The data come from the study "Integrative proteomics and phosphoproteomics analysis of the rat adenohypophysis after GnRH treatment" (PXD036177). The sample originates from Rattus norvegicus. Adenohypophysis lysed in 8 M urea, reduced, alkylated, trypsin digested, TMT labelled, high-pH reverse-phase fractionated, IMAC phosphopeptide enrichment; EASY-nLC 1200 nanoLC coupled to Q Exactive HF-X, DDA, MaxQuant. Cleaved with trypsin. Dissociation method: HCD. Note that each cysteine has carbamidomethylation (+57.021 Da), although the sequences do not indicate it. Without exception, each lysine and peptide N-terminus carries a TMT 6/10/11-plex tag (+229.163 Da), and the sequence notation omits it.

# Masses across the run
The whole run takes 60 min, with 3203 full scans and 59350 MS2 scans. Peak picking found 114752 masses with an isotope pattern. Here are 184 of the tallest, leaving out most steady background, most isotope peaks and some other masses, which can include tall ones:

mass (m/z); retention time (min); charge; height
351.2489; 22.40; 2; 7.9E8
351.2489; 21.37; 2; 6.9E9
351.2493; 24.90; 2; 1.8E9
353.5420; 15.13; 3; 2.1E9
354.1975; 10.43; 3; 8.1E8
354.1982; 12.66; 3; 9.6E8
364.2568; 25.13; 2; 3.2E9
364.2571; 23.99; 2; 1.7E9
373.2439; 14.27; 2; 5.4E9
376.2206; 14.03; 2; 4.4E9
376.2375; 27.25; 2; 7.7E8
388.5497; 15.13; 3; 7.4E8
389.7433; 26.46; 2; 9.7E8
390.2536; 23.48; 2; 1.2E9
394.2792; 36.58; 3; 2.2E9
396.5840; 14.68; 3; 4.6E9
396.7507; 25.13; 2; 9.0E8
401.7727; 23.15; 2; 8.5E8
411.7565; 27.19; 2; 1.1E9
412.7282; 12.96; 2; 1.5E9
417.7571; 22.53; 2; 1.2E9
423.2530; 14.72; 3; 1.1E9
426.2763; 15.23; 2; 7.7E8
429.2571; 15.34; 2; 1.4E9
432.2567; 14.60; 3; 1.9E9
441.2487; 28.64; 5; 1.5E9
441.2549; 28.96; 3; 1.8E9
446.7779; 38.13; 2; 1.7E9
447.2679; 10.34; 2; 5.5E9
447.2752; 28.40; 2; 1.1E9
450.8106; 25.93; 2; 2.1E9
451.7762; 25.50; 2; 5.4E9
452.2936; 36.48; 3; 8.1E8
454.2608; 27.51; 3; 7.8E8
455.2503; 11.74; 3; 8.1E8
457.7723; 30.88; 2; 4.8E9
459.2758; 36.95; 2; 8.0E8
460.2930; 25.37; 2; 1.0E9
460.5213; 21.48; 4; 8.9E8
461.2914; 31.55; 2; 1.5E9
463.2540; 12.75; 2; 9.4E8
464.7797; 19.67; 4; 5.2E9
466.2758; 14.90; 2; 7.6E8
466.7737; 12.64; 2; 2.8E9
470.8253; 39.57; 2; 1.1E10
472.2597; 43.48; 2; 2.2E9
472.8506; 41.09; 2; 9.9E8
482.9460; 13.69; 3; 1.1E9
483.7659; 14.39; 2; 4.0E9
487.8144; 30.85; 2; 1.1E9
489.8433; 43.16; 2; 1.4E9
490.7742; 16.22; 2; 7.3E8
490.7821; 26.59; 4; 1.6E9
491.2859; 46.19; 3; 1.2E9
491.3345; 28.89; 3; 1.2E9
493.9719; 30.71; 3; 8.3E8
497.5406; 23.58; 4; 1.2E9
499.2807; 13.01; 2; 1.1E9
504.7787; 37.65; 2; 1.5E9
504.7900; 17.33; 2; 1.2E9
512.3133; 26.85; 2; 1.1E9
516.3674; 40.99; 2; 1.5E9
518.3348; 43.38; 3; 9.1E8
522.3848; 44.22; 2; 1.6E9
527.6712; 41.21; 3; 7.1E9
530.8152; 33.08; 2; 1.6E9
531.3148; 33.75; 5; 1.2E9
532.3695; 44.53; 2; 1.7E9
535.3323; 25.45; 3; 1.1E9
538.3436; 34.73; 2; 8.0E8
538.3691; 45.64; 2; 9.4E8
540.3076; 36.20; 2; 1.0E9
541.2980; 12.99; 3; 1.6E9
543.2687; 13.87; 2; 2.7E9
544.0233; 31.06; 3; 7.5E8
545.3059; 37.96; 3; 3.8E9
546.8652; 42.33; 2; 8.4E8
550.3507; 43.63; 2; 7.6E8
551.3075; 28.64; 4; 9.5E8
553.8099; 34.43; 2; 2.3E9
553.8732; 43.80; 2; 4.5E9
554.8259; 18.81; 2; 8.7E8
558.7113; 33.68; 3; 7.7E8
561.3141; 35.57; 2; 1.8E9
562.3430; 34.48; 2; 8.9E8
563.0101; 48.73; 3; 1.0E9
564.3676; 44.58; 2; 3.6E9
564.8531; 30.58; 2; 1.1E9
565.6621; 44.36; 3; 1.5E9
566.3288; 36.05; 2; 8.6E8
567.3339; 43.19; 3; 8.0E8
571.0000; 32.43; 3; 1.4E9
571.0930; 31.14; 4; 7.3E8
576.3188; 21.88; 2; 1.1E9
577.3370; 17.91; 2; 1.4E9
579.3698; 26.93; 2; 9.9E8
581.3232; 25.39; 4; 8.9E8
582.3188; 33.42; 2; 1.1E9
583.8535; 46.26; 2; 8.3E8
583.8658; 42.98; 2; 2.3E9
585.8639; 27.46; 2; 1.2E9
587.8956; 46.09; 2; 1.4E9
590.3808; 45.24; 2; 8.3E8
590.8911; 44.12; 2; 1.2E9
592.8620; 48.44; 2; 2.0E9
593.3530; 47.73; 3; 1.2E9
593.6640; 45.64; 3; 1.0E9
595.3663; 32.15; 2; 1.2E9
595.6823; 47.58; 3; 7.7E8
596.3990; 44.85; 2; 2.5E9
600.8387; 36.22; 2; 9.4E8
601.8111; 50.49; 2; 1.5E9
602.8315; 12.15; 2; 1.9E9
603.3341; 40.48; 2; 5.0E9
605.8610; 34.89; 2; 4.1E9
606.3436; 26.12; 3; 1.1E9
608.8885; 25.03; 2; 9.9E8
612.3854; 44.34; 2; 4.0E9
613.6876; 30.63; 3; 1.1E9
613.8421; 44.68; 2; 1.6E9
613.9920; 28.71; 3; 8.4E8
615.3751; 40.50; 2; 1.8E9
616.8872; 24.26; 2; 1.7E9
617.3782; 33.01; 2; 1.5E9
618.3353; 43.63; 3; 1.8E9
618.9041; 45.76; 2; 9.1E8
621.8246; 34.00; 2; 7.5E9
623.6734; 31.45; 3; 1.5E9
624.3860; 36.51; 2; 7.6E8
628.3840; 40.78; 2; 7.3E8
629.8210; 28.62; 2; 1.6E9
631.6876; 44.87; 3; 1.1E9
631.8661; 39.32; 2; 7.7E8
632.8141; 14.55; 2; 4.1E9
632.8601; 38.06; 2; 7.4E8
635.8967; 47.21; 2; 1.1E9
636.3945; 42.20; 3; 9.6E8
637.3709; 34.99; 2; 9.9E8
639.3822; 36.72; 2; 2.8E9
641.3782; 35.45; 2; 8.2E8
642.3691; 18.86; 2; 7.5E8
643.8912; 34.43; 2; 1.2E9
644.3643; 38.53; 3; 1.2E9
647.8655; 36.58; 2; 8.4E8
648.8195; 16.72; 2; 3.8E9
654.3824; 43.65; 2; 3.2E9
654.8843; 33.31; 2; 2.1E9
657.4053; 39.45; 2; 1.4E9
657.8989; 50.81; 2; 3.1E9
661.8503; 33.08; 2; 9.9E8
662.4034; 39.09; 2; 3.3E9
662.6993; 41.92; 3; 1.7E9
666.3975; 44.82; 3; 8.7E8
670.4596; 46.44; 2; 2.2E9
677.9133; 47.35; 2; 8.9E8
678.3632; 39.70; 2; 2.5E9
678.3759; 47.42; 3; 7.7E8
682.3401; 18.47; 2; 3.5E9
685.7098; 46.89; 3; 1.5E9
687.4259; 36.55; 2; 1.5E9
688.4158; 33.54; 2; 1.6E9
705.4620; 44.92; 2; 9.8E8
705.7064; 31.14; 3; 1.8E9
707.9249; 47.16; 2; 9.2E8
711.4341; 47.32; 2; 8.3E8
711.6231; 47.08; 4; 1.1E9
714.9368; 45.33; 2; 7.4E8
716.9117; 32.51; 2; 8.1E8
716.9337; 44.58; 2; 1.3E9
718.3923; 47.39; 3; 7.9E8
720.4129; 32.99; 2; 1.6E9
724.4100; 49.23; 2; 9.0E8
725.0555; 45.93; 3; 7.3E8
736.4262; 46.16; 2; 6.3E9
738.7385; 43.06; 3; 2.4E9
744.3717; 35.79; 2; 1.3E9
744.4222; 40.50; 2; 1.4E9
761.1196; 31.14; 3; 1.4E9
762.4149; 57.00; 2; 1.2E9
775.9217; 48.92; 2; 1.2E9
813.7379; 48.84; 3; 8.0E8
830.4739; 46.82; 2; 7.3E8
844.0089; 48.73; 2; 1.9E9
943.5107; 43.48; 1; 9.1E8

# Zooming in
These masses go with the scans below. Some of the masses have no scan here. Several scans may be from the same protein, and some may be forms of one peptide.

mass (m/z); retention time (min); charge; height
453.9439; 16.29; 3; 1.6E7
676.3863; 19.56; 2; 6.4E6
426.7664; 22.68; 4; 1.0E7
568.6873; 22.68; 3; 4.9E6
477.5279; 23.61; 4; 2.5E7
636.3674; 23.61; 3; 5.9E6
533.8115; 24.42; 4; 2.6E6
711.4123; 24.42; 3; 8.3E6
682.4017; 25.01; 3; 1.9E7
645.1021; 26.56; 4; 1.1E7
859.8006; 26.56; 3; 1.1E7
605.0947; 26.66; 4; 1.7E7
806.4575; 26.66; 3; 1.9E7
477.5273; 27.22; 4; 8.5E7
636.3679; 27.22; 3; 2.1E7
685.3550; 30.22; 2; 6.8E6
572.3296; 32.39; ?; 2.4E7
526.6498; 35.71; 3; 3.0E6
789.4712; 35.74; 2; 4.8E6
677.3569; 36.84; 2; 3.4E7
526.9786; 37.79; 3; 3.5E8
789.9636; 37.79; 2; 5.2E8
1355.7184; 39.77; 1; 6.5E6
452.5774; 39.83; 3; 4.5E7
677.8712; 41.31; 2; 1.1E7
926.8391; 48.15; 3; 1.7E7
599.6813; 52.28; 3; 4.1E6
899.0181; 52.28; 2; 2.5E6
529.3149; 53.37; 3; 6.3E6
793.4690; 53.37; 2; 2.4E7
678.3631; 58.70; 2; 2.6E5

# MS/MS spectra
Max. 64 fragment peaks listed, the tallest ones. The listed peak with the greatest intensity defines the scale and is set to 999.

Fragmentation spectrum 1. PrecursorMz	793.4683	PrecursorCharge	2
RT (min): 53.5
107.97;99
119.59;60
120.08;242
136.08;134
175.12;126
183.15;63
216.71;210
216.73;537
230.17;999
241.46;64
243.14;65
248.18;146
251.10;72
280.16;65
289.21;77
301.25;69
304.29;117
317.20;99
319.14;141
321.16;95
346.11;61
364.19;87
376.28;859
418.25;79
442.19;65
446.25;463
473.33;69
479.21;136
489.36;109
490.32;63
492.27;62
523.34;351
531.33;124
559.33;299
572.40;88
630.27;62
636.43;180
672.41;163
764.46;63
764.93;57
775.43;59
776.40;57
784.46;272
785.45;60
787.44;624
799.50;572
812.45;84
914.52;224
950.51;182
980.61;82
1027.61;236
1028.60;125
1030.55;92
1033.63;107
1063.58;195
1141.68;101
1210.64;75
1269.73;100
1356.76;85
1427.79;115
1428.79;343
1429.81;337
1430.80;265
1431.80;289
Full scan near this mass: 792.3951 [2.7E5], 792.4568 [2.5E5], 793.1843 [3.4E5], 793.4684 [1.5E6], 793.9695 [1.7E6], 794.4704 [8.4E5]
Leading candidate: SEILDYLFK
How sure: confident
Source protein: Galactocerebrosidase (Galc, G3V6H1)
Peaks accounted for: {"imm F": 120.08, "imm Y": 136.08, "cleaved tag": 230.17, "EI internal": 243.14, "a1+": 289.21, "b1+": 317.20, "y1+": 376.28, "a2+": 418.25, "b2+": 446.25, "y2+": 523.34, "a3+": 531.33, "b3+": 559.33, "y3+": 636.43, "b4+": 672.41, "prec-H2O++": 784.46, "b5+": 787.44, "y4+": 799.50, "y5+": 914.52, "b6+": 950.51, "y6+": 1027.61, "b7+": 1063.58, "b8+": 1210.64, "y8+": 1269.73}

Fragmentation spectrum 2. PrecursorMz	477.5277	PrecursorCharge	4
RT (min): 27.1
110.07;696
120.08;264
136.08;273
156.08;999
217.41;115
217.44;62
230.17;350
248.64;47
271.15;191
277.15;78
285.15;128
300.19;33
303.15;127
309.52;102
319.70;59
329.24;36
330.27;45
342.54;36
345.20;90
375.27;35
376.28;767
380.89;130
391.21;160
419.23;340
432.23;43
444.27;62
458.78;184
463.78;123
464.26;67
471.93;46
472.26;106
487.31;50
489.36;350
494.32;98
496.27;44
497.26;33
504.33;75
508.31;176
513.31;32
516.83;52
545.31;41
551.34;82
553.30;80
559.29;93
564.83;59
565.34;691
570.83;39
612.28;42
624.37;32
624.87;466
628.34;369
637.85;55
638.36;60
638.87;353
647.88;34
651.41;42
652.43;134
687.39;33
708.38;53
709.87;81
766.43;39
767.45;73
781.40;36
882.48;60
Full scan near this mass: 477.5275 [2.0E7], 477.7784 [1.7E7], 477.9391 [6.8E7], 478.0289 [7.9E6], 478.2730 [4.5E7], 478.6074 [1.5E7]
Leading candidate: DSHKVDN[Deamidated]YLK
How sure: confident
Source protein: Prolactin (Prl, P01237)
Peaks accounted for: {"imm H": 110.07, "imm Y": 136.08, "cleaved tag": 230.17, "b3++": 285.15, "b4+++": 309.52, "b5+++": 342.54, "b1+": 345.20, "y1+": 376.28, "b6+++": 380.89, "b7+++": 419.23, "b2+": 432.23, "b4++": 463.78, "y2+": 489.36, "b5++": 513.31, "b6++": 570.83, "b7++": 628.34, "y3+": 652.43, "KVDN[Deamidated] internal": 687.39, "b8++": 709.87, "y4+": 767.45, "y5+": 882.48}

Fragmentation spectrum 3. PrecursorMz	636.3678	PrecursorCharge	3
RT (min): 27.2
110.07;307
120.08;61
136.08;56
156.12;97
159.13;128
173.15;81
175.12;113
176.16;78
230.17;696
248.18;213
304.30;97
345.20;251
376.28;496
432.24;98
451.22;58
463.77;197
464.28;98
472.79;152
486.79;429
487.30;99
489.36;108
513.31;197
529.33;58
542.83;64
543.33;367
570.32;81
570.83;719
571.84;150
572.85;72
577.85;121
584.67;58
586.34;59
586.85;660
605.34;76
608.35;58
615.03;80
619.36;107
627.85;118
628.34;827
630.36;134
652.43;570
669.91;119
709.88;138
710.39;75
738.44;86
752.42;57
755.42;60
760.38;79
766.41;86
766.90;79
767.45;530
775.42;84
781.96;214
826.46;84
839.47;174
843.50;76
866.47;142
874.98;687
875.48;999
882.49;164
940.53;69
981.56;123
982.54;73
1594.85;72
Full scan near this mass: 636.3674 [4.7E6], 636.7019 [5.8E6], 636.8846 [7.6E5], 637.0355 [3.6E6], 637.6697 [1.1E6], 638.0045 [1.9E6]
Same neutral mass as scan 2, at another charge and at about the same time. Recurring here: that scan's b6++, b7++, b8++, y1+, y2+, y3+, y4+ and y5+.
Leading candidate: DSHKVDN[Deamidated]YLK
How sure: confident
Source protein: Prolactin (Prl, P01237)
Peaks accounted for: {"imm H": 110.07, "imm Y": 136.08, "cleaved tag": 230.17, "b1+": 345.20, "y1+": 376.28, "b2+": 432.24, "b4++": 463.77, "y2+": 489.36, "b5++": 513.31, "b6++": 570.83, "b7++": 628.34, "prec-H2O+++": 630.36, "y3+": 652.43, "y7++": 669.91, "b8++": 709.88, "y8++": 738.44, "b9++": 766.41, "y4+": 767.45, "y9++": 781.96, "y5+": 882.49, "y6+": 981.56}

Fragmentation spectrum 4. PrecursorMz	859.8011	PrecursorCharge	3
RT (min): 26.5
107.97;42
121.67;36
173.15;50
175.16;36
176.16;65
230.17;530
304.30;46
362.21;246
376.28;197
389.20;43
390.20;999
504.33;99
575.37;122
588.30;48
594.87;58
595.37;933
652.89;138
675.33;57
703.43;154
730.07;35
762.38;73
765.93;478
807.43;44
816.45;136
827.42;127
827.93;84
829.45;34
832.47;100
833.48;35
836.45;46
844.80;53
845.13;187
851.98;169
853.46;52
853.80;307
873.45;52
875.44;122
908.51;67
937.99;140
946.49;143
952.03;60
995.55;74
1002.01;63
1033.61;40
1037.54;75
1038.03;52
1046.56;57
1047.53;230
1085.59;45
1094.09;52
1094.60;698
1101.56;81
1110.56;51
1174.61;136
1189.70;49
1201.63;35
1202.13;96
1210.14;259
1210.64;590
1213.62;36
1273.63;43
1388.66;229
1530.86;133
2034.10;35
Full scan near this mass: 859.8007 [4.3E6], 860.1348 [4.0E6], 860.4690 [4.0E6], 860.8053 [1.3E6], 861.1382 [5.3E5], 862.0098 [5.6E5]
Leading candidate: CPTSSLATPEDKEQAQK
How sure: confident
Source protein: Prolactin (Prl, P01237)
Peaks accounted for: {"cleaved tag": 230.17, "a1+": 362.21, "y1+": 376.28, "b1+": 390.20, "y2+": 504.33, "y3+": 575.37, "b3+": 588.30, "y6++": 595.37, "y7++": 652.89, "b4+": 675.33, "y4+": 703.43, "b5+": 762.38, "y9++": 765.93, "y10-H2O++": 807.43, "y10++": 816.45, "y5+": 832.47, "y11++": 851.98, "prec-H2O+++": 853.80, "b12++": 873.45, "b6+": 875.44, "y12++": 908.51, "b13++": 937.99, "b7+": 946.49, "y13++": 952.03, "y14++": 995.55, "b14++": 1002.01, "b15++": 1037.54, "b8+": 1047.53, "y16-H2O++": 1085.59, "y16++": 1094.60, "b16++": 1101.56, "b10+": 1273.63, "b11+": 1388.66, "y9+": 1530.86}

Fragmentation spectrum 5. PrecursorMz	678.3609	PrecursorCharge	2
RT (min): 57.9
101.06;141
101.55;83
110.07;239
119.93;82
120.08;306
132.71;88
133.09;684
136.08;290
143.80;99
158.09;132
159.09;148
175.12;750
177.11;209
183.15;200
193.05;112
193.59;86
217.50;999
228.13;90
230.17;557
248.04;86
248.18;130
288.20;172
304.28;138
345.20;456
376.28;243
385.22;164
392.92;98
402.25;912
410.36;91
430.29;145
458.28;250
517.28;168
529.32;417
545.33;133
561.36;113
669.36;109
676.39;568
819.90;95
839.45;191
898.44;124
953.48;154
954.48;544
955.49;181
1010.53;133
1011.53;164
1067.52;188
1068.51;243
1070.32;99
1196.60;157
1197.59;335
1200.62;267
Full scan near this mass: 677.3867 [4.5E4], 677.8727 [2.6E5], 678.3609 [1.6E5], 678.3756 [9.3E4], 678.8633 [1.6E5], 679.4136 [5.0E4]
Leading candidate: DLAFYN[Deamidated]NIR
How sure: confident
Source protein: Prolactin (Prl, P01237)
Peaks accounted for: {"imm F": 120.08, "imm Y": 136.08, "y1-NH3+": 158.09, "y1+": 175.12, "cleaved tag": 230.17, "y2+": 288.20, "b1+": 345.20, "y3-NH3+": 385.22, "y3+": 402.25, "a2+": 430.29, "b2+": 458.28, "y4+": 517.28, "b3+": 529.32, "prec-H2O++": 669.36, "b4+": 676.39, "b5+": 839.45, "y7+": 898.44, "b6+": 954.48, "y8+": 1011.53, "b7+": 1068.51}

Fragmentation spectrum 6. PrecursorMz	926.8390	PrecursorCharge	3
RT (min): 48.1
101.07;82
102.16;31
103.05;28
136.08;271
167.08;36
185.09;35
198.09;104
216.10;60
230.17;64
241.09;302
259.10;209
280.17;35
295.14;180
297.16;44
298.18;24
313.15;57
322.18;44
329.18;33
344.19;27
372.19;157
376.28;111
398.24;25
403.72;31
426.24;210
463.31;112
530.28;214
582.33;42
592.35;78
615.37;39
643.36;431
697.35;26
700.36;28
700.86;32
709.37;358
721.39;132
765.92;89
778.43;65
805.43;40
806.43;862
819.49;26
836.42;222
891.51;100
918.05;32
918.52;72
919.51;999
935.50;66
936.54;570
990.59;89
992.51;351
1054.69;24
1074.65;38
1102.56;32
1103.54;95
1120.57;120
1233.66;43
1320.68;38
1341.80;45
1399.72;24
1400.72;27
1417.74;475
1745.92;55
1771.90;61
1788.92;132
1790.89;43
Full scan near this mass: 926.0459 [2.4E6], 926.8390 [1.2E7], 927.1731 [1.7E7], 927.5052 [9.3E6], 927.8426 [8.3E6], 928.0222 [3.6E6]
Leading candidate: EIYLVWSQLPSLQGVDEESK
How sure: confident
Source protein: Prolactin (Prl, P01237)
Peaks accounted for: {"imm Q": 101.07, "imm Y": 136.08, "cleaved tag": 230.17, "SQL internal": 329.18, "y1+": 376.28, "LQGV internal": 398.24, "SQLP internal": 426.24, "y2+": 463.31, "PSLQGV internal": 582.33, "y3+": 592.35, "y11-H2O++": 700.36, "y11-NH3++": 700.86, "y11++": 709.37, "y4+": 721.39, "y12++": 765.92, "y5+": 836.42, "y6+": 935.50, "y7+": 992.51, "y8-H2O+": 1102.56, "y8-NH3+": 1103.54, "y8+": 1120.57, "y9+": 1233.66, "y11-NH3+": 1400.72, "y11+": 1417.74, "y14+": 1745.92}

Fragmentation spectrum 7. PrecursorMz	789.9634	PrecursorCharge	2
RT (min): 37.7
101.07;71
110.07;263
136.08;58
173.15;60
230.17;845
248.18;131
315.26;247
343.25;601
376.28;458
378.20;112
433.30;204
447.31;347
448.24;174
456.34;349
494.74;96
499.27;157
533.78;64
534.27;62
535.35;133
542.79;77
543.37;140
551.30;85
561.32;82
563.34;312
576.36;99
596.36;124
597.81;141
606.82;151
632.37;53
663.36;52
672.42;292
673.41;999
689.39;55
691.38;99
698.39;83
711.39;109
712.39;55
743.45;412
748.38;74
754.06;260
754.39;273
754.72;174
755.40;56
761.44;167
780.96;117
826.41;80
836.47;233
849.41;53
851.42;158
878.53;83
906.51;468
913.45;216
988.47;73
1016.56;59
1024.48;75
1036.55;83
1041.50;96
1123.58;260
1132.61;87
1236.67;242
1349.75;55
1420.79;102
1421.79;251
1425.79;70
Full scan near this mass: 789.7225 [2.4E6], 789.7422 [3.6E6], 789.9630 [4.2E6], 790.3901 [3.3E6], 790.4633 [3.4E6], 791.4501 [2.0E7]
Leading candidate: IISQ[Deamidated]AYPEAK
How sure: confident
Source protein: Prolactin (Prl, P01237)
Peaks accounted for: {"imm Y": 136.08, "cleaved tag": 230.17, "a1+": 315.26, "b1+": 343.25, "y1+": 376.28, "y2+": 447.31, "b2+": 456.34, "b3+": 543.37, "y3+": 576.36, "b4+": 672.42, "y4+": 673.41, "b5+": 743.45, "prec-H2O++": 780.96, "y5+": 836.47, "a6+": 878.53, "b6+": 906.51, "y7+": 1036.55, "y8+": 1123.58, "b8+": 1132.61, "y9+": 1236.67}

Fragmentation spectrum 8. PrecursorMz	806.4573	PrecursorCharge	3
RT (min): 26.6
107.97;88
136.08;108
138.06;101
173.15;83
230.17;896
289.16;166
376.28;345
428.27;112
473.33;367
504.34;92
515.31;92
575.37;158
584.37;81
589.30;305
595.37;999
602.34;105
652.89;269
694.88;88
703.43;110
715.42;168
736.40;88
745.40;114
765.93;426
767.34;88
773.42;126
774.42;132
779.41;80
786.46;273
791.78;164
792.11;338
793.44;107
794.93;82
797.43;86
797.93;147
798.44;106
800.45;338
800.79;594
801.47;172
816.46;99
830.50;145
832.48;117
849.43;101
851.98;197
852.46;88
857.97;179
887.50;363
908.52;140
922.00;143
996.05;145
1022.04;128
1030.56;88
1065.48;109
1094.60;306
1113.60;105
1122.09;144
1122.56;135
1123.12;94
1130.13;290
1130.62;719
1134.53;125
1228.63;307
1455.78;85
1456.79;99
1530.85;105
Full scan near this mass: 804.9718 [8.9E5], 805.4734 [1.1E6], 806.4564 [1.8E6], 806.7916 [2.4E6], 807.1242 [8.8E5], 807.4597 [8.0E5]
Compared with scan 4, the neutral mass is about 160.03 Da lighter. Recurring here: that scan's y5+, y6++, y7++, y9+, y9++, y10++, y11++ and y12++. Moved by the same mass: that scan's b3+ to 428.27 (b2+ here), b4+ to 515.31 (b3+ here), b5+ to 602.34 (b4+ here), b6+ to 715.42 (b5+ here), b7+ to 786.46 (b6+ here).
Leading candidate: PTSSLATPEDKEQAQK
How sure: confident
Source protein: Prolactin (Prl, P01237)
Peaks accounted for: {"cleaved tag": 230.17, "y1+": 376.28, "b2+": 428.27, "y2+": 504.34, "b3+": 515.31, "y3+": 575.37, "y6++": 595.37, "b4+": 602.34, "y7++": 652.89, "y4+": 703.43, "b5+": 715.42, "y9++": 765.93, "b6+": 786.46, "prec-H2O+++": 800.45, "prec-NH3+++": 800.79, "y10++": 816.46, "y5+": 832.48, "y11++": 851.98, "b12++": 857.97, "b7+": 887.50, "y12++": 908.52, "b13++": 922.00, "b9+": 1113.60, "b10+": 1228.63, "y9+": 1530.85}

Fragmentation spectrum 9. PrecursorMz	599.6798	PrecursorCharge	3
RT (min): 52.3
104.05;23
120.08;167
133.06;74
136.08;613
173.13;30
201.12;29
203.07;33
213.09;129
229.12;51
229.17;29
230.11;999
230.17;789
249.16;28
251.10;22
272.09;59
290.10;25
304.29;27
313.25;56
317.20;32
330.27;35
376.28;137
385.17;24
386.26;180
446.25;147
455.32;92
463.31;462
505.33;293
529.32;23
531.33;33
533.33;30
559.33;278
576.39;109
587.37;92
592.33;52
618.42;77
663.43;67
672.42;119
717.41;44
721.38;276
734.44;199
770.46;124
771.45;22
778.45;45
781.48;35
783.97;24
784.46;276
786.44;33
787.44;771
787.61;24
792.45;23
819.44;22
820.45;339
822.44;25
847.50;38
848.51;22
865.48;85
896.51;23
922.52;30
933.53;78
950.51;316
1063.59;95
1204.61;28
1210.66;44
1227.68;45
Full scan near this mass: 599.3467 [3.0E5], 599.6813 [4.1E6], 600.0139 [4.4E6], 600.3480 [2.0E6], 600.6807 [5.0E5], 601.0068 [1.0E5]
Against scan 1, the neutral mass is about 211.10 Da heavier. Recurring here: that scan's b1+, b2+, b3+, b4+, b5+, b6+, b7+ and b8+. Moved by the same mass: that scan's y1+ to 587.37 (y3+ here), y2+ to 734.44 (y4+ here).
Leading candidate: SEILDYLFKPN
How sure: confident
Source protein: Galactocerebrosidase (Galc, G3V6H1)
Peaks accounted for: {"imm F": 120.08, "y1+": 133.06, "imm Y": 136.08, "LD-CO internal": 201.12, "y2-NH3+": 213.09, "LD internal": 229.12, "y2+": 230.11, "cleaved tag": 230.17, "b1+": 317.20, "b2+": 446.25, "KP internal": 455.32, "FK internal": 505.33, "a3+": 531.33, "b3+": 559.33, "y3+": 587.37, "LFK internal": 618.42, "b4+": 672.42, "y4-NH3+": 717.41, "y4+": 734.44, "YLFK internal": 781.48, "b9++": 784.46, "b5+": 787.44, "a6+": 922.52, "b6+": 950.51, "b7+": 1063.59, "b8+": 1210.66}

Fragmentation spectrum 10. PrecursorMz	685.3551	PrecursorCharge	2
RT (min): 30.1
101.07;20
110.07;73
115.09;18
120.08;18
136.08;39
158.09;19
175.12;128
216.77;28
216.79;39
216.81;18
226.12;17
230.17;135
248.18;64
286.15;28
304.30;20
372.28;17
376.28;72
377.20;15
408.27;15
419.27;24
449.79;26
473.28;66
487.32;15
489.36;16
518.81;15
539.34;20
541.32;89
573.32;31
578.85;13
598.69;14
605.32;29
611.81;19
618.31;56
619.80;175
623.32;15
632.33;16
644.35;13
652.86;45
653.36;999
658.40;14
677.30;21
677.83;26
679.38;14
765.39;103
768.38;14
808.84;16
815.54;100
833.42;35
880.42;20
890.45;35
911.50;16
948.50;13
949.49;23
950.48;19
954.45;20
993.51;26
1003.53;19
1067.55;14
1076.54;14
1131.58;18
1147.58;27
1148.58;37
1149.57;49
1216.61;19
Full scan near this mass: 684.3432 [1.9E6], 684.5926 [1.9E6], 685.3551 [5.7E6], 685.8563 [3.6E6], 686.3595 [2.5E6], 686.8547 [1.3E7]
Leading candidate: M[Oxidation]LDYEGLQR
How sure: confident
Source protein: Galactocerebrosidase (Galc, G3V6H1)
Peaks accounted for: {"imm Q": 101.07, "imm Y": 136.08, "y1-NH3+": 158.09, "y1+": 175.12, "cleaved tag": 230.17, "y2-NH3+": 286.15, "b1+": 377.20, "y4+": 473.28, "b3-CH4SO+": 541.32, "b3+": 605.32, "prec-CH4SO++": 653.36, "y6+": 765.39, "b4+": 768.38, "b5-CH4SO+": 833.42, "y7+": 880.42, "b6-CH4SO+": 890.45, "b6+": 954.45, "y8+": 993.51, "b7-CH4SO+": 1003.53, "b7+": 1067.55}

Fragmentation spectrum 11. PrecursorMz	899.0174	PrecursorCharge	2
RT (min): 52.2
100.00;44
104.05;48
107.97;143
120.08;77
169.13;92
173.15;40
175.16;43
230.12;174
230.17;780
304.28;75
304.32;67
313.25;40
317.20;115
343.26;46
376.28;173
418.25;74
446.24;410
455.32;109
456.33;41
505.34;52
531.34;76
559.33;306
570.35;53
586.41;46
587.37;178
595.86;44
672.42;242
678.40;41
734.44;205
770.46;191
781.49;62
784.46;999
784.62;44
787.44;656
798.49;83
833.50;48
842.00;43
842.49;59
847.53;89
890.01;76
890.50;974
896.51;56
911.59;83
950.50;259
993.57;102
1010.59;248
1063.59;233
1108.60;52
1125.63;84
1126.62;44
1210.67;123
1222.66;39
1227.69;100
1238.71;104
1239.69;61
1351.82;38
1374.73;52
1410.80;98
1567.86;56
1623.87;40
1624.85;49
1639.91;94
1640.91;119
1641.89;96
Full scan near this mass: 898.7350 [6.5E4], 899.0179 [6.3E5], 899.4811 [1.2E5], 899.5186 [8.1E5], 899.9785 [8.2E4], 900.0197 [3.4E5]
Same neutral mass as scan 9, at another charge and at about the same time. Recurring here: that scan's b5+, b6+, b7+, b8+, b9++, y2+, y3+ and y4+.
Leading candidate: SEILDYLFKPN
How sure: confident
Source protein: Galactocerebrosidase (Galc, G3V6H1)
Peaks accounted for: {"imm F": 120.08, "y2+": 230.12, "cleaved tag": 230.17, "b1+": 317.20, "a2+": 418.25, "b2+": 446.24, "KP internal": 455.32, "FK internal": 505.34, "a3+": 531.34, "b3+": 559.33, "y3-NH3+": 570.35, "y3+": 587.37, "b4+": 672.42, "y4+": 734.44, "YLFK internal": 781.49, "b9++": 784.46, "b5+": 787.44, "y5+": 847.53, "prec-H2O++": 890.01, "prec-NH3++": 890.50, "b6+": 950.50, "y6-NH3+": 993.57, "y6+": 1010.59, "b7+": 1063.59, "y7-NH3+": 1108.60, "y7+": 1125.63, "b8+": 1210.67, "y8+": 1238.71}

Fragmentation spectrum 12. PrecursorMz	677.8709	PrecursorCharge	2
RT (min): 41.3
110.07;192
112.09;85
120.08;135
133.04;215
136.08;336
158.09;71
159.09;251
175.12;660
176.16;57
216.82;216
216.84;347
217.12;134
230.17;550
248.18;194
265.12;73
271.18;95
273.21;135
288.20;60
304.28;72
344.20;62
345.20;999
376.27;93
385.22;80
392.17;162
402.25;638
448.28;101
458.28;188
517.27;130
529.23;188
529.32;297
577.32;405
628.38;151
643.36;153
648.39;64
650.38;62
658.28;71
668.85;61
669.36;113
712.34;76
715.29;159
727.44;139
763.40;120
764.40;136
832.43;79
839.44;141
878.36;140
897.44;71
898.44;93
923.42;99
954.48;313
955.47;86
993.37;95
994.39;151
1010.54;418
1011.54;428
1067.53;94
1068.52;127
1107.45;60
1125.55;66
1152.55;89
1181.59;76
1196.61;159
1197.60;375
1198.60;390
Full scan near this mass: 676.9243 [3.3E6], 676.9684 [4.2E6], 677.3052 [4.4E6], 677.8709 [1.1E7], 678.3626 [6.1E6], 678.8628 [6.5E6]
Compared with scan 5, this peptide measures about 0.98 Da lighter. Shared peaks include scan 5's b1+, b2+, b3+, b5+, y1+, y2+ and y3+. Shifted by that mass: scan 5's b7+ to 1067.53, y7+ to 897.44, y8+ to 1010.54.
Leading candidate: DLAFYNNIR
How sure: confident
Source protein: Prolactin (Prl, P01237)
Peaks accounted for: {"imm R-NH3": 112.09, "imm F": 120.08, "imm Y": 136.08, "y1-NH3+": 158.09, "y1+": 175.12, "cleaved tag": 230.17, "y2-NH3+": 271.18, "y2+": 288.20, "b1+": 345.20, "y3-NH3+": 385.22, "y3+": 402.25, "b2+": 458.28, "b3+": 529.32, "prec-NH3++": 669.36, "b5+": 839.44, "y7+": 897.44, "y8+": 1010.54, "b7+": 1067.53}

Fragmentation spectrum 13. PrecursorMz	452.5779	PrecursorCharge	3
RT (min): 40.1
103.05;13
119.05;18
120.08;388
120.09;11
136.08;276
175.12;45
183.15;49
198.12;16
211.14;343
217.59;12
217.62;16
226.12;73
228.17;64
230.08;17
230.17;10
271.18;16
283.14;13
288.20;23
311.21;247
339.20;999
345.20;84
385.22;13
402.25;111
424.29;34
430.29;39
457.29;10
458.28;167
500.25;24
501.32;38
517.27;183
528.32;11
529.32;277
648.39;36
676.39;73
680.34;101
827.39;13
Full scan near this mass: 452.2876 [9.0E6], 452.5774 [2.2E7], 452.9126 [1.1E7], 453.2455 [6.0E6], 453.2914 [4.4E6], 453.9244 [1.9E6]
Same neutral mass as scan 5, in a different charge state, but 18 min earlier. Shared peaks include scan 5's b1+, b2+, b3+, b4+, y1+, y2+, y3+ and y4+.
Leading candidate: DLAFYN[Deamidated]NIR
How sure: confident
Source protein: Prolactin (Prl, P01237)
Peaks accounted for: {"imm F": 120.08, "imm Y": 136.08, "y1+": 175.12, "N[Deamidated]N internal": 230.08, "cleaved tag": 230.17, "y2-NH3+": 271.18, "y2+": 288.20, "b1+": 345.20, "y3-NH3+": 385.22, "y3+": 402.25, "a2+": 430.29, "b2+": 458.28, "y4-NH3+": 500.25, "a3+": 501.32, "y4+": 517.27, "b3+": 529.32, "a4+": 648.39, "b4+": 676.39, "y5+": 680.34}

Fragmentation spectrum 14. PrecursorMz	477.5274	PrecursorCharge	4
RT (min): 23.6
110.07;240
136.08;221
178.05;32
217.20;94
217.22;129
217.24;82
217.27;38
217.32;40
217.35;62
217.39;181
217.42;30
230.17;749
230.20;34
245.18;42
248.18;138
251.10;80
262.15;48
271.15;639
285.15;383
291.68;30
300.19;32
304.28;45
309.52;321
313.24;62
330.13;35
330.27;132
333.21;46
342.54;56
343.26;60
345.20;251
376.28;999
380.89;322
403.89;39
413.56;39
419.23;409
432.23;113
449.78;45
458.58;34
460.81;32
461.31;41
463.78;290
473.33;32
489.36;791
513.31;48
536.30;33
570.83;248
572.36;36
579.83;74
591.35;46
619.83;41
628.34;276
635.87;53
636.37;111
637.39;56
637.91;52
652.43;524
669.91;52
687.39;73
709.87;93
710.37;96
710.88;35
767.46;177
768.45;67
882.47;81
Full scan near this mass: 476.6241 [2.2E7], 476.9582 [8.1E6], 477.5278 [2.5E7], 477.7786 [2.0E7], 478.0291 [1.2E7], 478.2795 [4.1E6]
Same neutral mass as scan 3, at another charge, but 4 min earlier. Recurring here: scan 3's b7++, b8++, y1+, y2+, y3+, y4+, y5+ and y7++.
Leading candidate: DSHKVDN[Deamidated]YLK
How sure: confident
Source protein: Prolactin (Prl, P01237)
Peaks accounted for: {"imm H": 110.07, "imm Y": 136.08, "cleaved tag": 230.17, "y2++": 245.18, "b3++": 285.15, "b4+++": 309.52, "VDN[Deamidated] internal": 330.13, "b5+++": 342.54, "b1+": 345.20, "y1+": 376.28, "b6+++": 380.89, "b7+++": 419.23, "b2+": 432.23, "b4++": 463.78, "y2+": 489.36, "b5++": 513.31, "b6++": 570.83, "KVD internal": 572.36, "b7-NH3++": 619.83, "b7++": 628.34, "y3+": 652.43, "y7++": 669.91, "KVDN[Deamidated] internal": 687.39, "b8++": 709.87, "b8++ M+1": 710.37, "y4+": 767.46, "y5+": 882.47}

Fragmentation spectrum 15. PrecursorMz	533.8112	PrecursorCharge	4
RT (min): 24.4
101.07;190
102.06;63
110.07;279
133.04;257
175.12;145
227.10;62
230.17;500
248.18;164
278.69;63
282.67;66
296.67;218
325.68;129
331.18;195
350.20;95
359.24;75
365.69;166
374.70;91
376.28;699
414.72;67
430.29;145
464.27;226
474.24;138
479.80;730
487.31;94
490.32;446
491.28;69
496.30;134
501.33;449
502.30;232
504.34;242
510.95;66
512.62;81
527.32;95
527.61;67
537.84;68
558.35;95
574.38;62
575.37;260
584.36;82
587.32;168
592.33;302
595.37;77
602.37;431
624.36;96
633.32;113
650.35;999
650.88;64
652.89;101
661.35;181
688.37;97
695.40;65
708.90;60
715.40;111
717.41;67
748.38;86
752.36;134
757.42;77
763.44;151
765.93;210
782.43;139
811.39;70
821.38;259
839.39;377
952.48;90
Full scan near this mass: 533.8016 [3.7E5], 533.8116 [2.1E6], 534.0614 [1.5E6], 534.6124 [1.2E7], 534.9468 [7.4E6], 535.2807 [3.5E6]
Compared with scan 8, the neutral mass is about 285.13 Da lighter. The peaks in common include that scan's y1+, y2+, y3+, y6++, y7++ and y9++. Shifted by that mass, divided by the ion's charge: scan 8's b5+ to 430.29 (b2+ here), b6+ to 501.33 (b3+ here), b7+ to 602.37 (b4+ here), b12++ to 715.40 (b9++ here).
Leading candidate: SLATPEDKEQAQK
How sure: confident
Source protein: Prolactin (Prl, P01237)
Peaks accounted for: {"imm Q": 101.07, "imm E": 102.06, "cleaved tag": 230.17, "y1+": 376.28, "b2+": 430.29, "y2-NH3+": 487.31, "b3+": 501.33, "y2+": 504.34, "y9+++": 510.95, "y3-NH3+": 558.35, "a4+": 574.38, "y3+": 575.37, "b4-H2O+": 584.36, "y6++": 595.37, "b4+": 602.37, "b8++": 650.88, "y7++": 652.89, "y8-NH3++": 708.90, "b9++": 715.40, "y8++": 717.41, "y9-NH3++": 757.42, "y9++": 765.93}

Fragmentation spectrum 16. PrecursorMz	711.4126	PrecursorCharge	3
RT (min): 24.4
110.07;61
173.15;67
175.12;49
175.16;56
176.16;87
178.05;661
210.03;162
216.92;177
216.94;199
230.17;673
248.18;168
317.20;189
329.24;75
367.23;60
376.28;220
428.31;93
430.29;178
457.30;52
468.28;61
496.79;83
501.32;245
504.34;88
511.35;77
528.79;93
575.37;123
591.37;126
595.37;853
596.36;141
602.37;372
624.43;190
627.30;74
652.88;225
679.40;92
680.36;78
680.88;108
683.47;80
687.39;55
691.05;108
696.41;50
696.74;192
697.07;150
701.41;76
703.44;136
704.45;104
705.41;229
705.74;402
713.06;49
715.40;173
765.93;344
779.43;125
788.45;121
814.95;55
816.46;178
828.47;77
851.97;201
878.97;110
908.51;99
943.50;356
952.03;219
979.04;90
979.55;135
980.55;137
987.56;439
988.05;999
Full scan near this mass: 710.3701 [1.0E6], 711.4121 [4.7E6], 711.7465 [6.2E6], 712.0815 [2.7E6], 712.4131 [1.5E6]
Same neutral mass as scan 15, at another charge and at about the same time. The peaks in common include that scan's b4+, b9++, y1+, y2+, y3+, y6++, y7++ and y9++.
Leading candidate: SLATPEDKEQAQK
How sure: confident
Source protein: Prolactin (Prl, P01237)
Peaks accounted for: {"cleaved tag": 230.17, "b1+": 317.20, "y1+": 376.28, "b2+": 430.29, "b3+": 501.32, "y2+": 504.34, "y3+": 575.37, "y6++": 595.37, "b4+": 602.37, "y7++": 652.88, "y4+": 703.44, "prec-H2O+++": 705.41, "prec-NH3+++": 705.74, "b9++": 715.40, "y9++": 765.93, "b10++": 779.43, "b11++": 814.95, "y10++": 816.46, "b6+": 828.47, "y11++": 851.97, "b12++": 878.97, "y12++": 908.51, "b7+": 943.50}

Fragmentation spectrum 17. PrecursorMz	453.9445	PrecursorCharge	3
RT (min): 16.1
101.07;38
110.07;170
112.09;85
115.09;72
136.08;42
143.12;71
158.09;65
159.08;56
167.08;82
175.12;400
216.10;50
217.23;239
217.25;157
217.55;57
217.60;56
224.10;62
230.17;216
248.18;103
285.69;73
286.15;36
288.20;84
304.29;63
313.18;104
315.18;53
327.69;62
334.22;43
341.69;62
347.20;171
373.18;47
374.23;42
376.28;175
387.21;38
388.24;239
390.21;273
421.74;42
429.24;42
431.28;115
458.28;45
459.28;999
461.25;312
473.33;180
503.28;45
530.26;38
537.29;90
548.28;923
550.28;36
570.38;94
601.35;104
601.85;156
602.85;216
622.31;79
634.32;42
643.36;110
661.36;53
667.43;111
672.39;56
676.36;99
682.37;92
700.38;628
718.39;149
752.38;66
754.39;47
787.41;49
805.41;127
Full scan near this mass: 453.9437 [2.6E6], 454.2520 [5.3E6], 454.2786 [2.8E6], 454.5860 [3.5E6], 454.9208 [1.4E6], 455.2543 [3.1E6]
Leading candidate: GSYRPPPK
How sure: probable
Source protein: Galactocerebrosidase (Galc, G3V6H1)
Peaks accounted for: {"imm R-NH3": 112.09, "imm Y": 136.08, "cleaved tag": 230.17, "y3++": 285.69, "y4++": 334.22, "b4++": 347.20, "b2+": 374.23, "y1+": 376.28, "b5-NH3++": 387.21, "y2+": 473.33, "b3+": 537.29, "y3+": 570.38, "y4+": 667.43, "b4-NH3+": 676.36}

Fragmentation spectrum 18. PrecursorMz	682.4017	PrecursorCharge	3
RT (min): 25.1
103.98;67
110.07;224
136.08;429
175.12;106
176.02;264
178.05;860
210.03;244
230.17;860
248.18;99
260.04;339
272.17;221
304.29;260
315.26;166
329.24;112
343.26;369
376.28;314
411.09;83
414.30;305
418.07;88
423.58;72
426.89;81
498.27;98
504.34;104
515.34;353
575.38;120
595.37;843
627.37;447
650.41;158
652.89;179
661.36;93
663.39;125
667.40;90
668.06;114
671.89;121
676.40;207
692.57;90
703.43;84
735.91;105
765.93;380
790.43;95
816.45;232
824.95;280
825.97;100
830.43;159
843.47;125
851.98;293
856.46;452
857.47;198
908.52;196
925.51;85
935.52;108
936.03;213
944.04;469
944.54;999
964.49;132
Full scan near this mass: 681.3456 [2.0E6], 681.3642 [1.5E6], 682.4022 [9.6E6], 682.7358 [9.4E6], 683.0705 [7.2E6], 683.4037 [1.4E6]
Compared with scan 15, the neutral mass is about 87.03 Da lighter. Recurring here: that scan's y1+, y2+, y3+, y6++, y7++ and y9++. Moved by the same mass, divided by the ion's charge: scan 15's b2+ to 343.26 (b1+ here), b3+ to 414.30 (b2+ here), b4+ to 515.34 (b3+ here), b9++ to 671.89 (b8++ here).
Leading candidate: LATPEDKEQAQK
How sure: confident
Source protein: Prolactin (Prl, P01237)
Peaks accounted for: {"cleaved tag": 230.17, "a1+": 315.26, "b1+": 343.26, "y1+": 376.28, "b2+": 414.30, "y2+": 504.34, "b3+": 515.34, "y3+": 575.38, "y6++": 595.37, "y7++": 652.89, "b8++": 671.89, "prec-H2O+++": 676.40, "y4+": 703.43, "b9++": 735.91, "y9++": 765.93, "y10++": 816.45, "y11-NH3++": 843.47, "y11++": 851.98, "b6+": 856.46}

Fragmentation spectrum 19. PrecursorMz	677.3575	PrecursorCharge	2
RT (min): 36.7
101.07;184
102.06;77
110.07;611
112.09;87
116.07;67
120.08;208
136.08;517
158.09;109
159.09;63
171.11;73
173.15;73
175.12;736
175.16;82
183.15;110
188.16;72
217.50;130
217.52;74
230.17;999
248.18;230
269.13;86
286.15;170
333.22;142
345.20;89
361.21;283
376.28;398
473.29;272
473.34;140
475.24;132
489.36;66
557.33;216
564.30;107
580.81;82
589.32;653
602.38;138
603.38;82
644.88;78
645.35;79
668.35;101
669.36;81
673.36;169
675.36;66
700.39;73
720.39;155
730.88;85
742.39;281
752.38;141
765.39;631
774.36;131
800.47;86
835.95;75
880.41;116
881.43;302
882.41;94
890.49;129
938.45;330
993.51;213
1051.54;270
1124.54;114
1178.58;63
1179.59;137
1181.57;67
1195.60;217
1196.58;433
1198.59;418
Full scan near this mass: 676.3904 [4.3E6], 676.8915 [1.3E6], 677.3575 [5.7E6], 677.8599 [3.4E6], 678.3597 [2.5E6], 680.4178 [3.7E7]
Relative to scan 10, this peptide measures about 16.00 Da lighter. Recurring here: that scan's y1+, y4+, y6+, y7+ and y8+. Moved by the same mass: that scan's b1+ to 361.21, b3+ to 589.32, b4+ to 752.38, b6+ to 938.45, b7+ to 1051.54.
Leading candidate: MLDYEGLQR
How sure: confident
Source protein: Galactocerebrosidase (Galc, G3V6H1)
Peaks accounted for: {"imm Q": 101.07, "imm E": 102.06, "imm R-NH3": 112.09, "imm Y": 136.08, "y1-NH3+": 158.09, "GL internal": 171.11, "y1+": 175.12, "cleaved tag": 230.17, "y2-NH3+": 286.15, "a1+": 333.22, "b1+": 361.21, "y4+": 473.29, "b3+": 589.32, "prec-H2O++": 668.35, "b4+": 752.38, "y6+": 765.39, "y7+": 880.41, "b5+": 881.43, "b6+": 938.45, "y8+": 993.51, "b7+": 1051.54, "b8+": 1179.59}

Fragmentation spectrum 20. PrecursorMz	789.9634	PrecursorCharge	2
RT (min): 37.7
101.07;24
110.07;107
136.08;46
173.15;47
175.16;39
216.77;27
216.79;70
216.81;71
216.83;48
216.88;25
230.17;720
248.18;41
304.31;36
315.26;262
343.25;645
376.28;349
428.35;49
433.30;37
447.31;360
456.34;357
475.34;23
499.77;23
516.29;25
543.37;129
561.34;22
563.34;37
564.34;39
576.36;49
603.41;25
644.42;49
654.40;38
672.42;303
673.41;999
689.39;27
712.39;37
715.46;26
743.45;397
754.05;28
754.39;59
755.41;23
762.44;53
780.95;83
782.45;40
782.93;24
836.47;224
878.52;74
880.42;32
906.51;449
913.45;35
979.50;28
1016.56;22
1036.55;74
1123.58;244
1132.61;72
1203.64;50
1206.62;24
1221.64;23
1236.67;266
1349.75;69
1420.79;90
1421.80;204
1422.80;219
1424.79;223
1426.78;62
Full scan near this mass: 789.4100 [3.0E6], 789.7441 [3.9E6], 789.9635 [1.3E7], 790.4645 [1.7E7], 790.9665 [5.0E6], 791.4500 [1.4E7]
Same precursor as scan 7 and at about the same time. Shared peaks include that scan's y1+, y2+, y3+, y4+, y5+, y7+, y8+ and y9+.
Leading candidate: IISQ[Deamidated]AYPEAK
How sure: confident
Source protein: Prolactin (Prl, P01237)
Peaks accounted for: {"imm Y": 136.08, "cleaved tag": 230.17, "a1+": 315.26, "b1+": 343.25, "y1+": 376.28, "a2+": 428.35, "y2+": 447.31, "b2+": 456.34, "b3+": 543.37, "y3+": 576.36, "a4+": 644.42, "b4-H2O+": 654.40, "b4+": 672.42, "y4+": 673.41, "b5+": 743.45, "prec-H2O++": 780.95, "y5+": 836.47, "a6+": 878.52, "b6+": 906.51, "y7+": 1036.55, "y8+": 1123.58, "b8+": 1132.61, "b9+": 1203.64, "y9+": 1236.67}

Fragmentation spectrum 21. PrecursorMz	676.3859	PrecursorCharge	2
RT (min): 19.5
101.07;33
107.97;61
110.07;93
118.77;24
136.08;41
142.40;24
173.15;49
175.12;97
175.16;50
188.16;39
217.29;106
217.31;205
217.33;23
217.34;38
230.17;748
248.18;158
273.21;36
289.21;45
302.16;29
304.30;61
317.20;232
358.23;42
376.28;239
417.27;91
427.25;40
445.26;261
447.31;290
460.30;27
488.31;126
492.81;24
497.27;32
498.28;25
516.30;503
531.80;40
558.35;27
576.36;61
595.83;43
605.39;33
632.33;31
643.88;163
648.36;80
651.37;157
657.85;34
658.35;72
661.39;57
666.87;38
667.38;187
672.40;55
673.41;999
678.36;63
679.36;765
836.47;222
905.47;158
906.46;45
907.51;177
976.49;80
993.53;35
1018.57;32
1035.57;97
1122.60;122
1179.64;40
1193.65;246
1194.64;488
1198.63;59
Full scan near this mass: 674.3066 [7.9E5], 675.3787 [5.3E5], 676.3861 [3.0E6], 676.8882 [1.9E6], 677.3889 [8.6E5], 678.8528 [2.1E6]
Compared with scan 7, the neutral mass is about 227.15 Da lighter. Recurring here: scan 7's y1+, y2+, y3+, y4+ and y5+. Moved by the same mass: scan 7's b4+ to 445.26 (b2+ here), b5+ to 516.30 (b3+ here), b6+ to 679.36 (b4+ here), b8+ to 905.47 (b6+ here).
Leading candidate: SQAYPEAK
How sure: confident
Source protein: Prolactin (Prl, P01237)
Peaks accounted for: {"imm Q": 101.07, "imm Y": 136.08, "cleaved tag": 230.17, "a1+": 289.21, "b1+": 317.20, "y1+": 376.28, "a2+": 417.27, "b2-H2O+": 427.25, "b2+": 445.26, "y2+": 447.31, "a3+": 488.31, "b3+": 516.30, "y3-H2O+": 558.35, "y3+": 576.36, "a4+": 651.37, "prec-H2O++": 667.38, "y4+": 673.41, "b4+": 679.36, "y5+": 836.47, "b6+": 905.47, "y6+": 907.51, "b7+": 976.49, "y7+": 1035.57}

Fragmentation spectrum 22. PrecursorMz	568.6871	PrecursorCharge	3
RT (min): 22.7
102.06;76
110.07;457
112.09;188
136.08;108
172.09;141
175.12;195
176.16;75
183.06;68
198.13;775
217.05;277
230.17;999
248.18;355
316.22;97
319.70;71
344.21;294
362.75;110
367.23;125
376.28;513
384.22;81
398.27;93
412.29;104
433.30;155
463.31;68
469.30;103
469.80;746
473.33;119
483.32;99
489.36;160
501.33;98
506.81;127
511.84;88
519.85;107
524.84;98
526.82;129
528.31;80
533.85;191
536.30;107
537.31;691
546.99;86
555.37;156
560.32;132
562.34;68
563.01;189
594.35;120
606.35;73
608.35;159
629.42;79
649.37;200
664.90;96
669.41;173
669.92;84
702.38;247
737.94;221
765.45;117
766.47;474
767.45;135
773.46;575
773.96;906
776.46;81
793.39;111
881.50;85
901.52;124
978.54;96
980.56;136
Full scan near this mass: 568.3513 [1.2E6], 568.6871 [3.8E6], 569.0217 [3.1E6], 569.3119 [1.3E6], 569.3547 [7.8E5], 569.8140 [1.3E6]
Compared with scan 14, this peptide measures about 203.04 Da lighter. Recurring here: that scan's y1+ and y2+. Shifted by that mass, divided by the ion's charge: that scan's b7++ to 526.82 (b5++ here), b8++ to 608.35 (b6++ here).
Leading candidate: HKVDNYLK
How sure: confident
Source protein: Prolactin (Prl, P01237)
Peaks accounted for: {"imm H": 110.07, "imm Y": 136.08, "cleaved tag": 230.17, "b2++": 362.75, "b1+": 367.23, "y1+": 376.28, "b3++": 412.29, "b4++": 469.80, "y2+": 489.36, "b5++": 526.82, "prec-NH3+++": 563.01, "b6++": 608.35, "b7++": 664.90, "y7++": 669.41, "y4+": 766.47, "y5+": 881.50, "y6+": 980.56}

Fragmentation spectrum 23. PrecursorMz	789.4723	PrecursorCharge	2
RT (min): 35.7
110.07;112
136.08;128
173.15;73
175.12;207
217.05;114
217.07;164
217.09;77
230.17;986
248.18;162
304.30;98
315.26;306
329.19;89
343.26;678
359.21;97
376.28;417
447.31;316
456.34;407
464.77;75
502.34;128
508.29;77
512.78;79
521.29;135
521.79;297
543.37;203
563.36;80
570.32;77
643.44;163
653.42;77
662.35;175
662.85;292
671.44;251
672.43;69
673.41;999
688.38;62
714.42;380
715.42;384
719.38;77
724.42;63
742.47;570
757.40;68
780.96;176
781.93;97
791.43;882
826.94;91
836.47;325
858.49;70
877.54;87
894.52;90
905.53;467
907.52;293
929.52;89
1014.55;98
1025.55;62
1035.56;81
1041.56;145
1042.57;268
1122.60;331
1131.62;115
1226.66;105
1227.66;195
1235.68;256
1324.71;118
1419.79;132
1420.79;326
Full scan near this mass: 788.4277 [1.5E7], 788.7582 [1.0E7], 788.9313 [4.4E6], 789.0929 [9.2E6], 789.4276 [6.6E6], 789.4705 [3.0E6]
Against scan 7, the neutral mass is about 0.98 Da lighter. The peaks in common include scan 7's b1+, b2+, b3+, y1+, y2+, y4+ and y5+. Shifted by that mass: scan 7's b4+ to 671.44, b5+ to 742.47, b6+ to 905.53, b8+ to 1131.62, y7+ to 1035.56.
Leading candidate: IISQAYPEAK
How sure: confident
Source protein: Prolactin (Prl, P01237)
Peaks accounted for: {"imm Y": 136.08, "cleaved tag": 230.17, "a1+": 315.26, "b1+": 343.26, "y1+": 376.28, "y2+": 447.31, "b2+": 456.34, "b3+": 543.37, "b4-H2O+": 653.42, "b4+": 671.44, "y4+": 673.41, "b5+": 742.47, "prec-NH3++": 780.96, "y5+": 836.47, "a6+": 877.54, "b6+": 905.53, "y6+": 907.52, "y7+": 1035.56, "y8+": 1122.60, "b8+": 1131.62, "y9+": 1235.68}

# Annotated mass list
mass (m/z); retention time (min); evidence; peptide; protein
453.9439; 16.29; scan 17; GSYRPPPK; Galc
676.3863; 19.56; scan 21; SQAYPEAK; Prl
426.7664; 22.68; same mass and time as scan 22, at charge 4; HKVDNYLK; Prl
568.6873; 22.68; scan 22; HKVDNYLK; Prl
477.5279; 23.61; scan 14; DSHKVDN[Deamidated]YLK; Prl
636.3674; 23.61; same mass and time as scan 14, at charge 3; DSHKVDN[Deamidated]YLK; Prl
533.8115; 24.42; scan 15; SLATPEDKEQAQK; Prl
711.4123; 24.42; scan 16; SLATPEDKEQAQK; Prl
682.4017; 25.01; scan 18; LATPEDKEQAQK; Prl
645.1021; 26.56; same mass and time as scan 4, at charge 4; CPTSSLATPEDKEQAQK; Prl
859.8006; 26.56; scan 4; CPTSSLATPEDKEQAQK; Prl
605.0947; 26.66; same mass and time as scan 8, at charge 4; PTSSLATPEDKEQAQK; Prl
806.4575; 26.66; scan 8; PTSSLATPEDKEQAQK; Prl
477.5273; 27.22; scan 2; DSHKVDN[Deamidated]YLK; Prl
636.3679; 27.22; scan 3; DSHKVDN[Deamidated]YLK; Prl
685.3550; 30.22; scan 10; M[Oxidation]LDYEGLQR; Galc
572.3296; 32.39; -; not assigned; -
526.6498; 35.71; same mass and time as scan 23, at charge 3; IISQAYPEAK; Prl
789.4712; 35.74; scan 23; IISQAYPEAK; Prl
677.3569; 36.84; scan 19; MLDYEGLQR; Galc
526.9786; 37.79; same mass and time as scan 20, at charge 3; IISQ[Deamidated]AYPEAK; Prl
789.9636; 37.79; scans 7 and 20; IISQ[Deamidated]AYPEAK; Prl
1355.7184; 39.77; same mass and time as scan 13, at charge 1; DLAFYN[Deamidated]NIR; Prl
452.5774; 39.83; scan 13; DLAFYN[Deamidated]NIR; Prl
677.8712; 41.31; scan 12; DLAFYNNIR; Prl
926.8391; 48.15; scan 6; EIYLVWSQLPSLQGVDEESK; Prl
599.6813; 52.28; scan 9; SEILDYLFKPN; Galc
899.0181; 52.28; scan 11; SEILDYLFKPN; Galc
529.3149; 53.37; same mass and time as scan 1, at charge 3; SEILDYLFK; Galc
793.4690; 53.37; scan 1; SEILDYLFK; Galc
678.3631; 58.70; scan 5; DLAFYN[Deamidated]NIR; Prl

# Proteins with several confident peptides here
- Scans 1, 9, 10, 11, 17 and 19: 4 peptides of Galactocerebrosidase (Galc, G3V6H1). These scans cover residues 80-90, 212-220 and 475-482 of its 694 residues.
- Scans 2, 3, 4, 5, 6, 7, 8, 12, 13, 14, 15, 16, 18, 20, 21, 22 and 23: 10 peptides of Prolactin (Prl, P01237). These scans cover residues 85-101, 160-169, 172-200 and 205-214 of its 226 residues.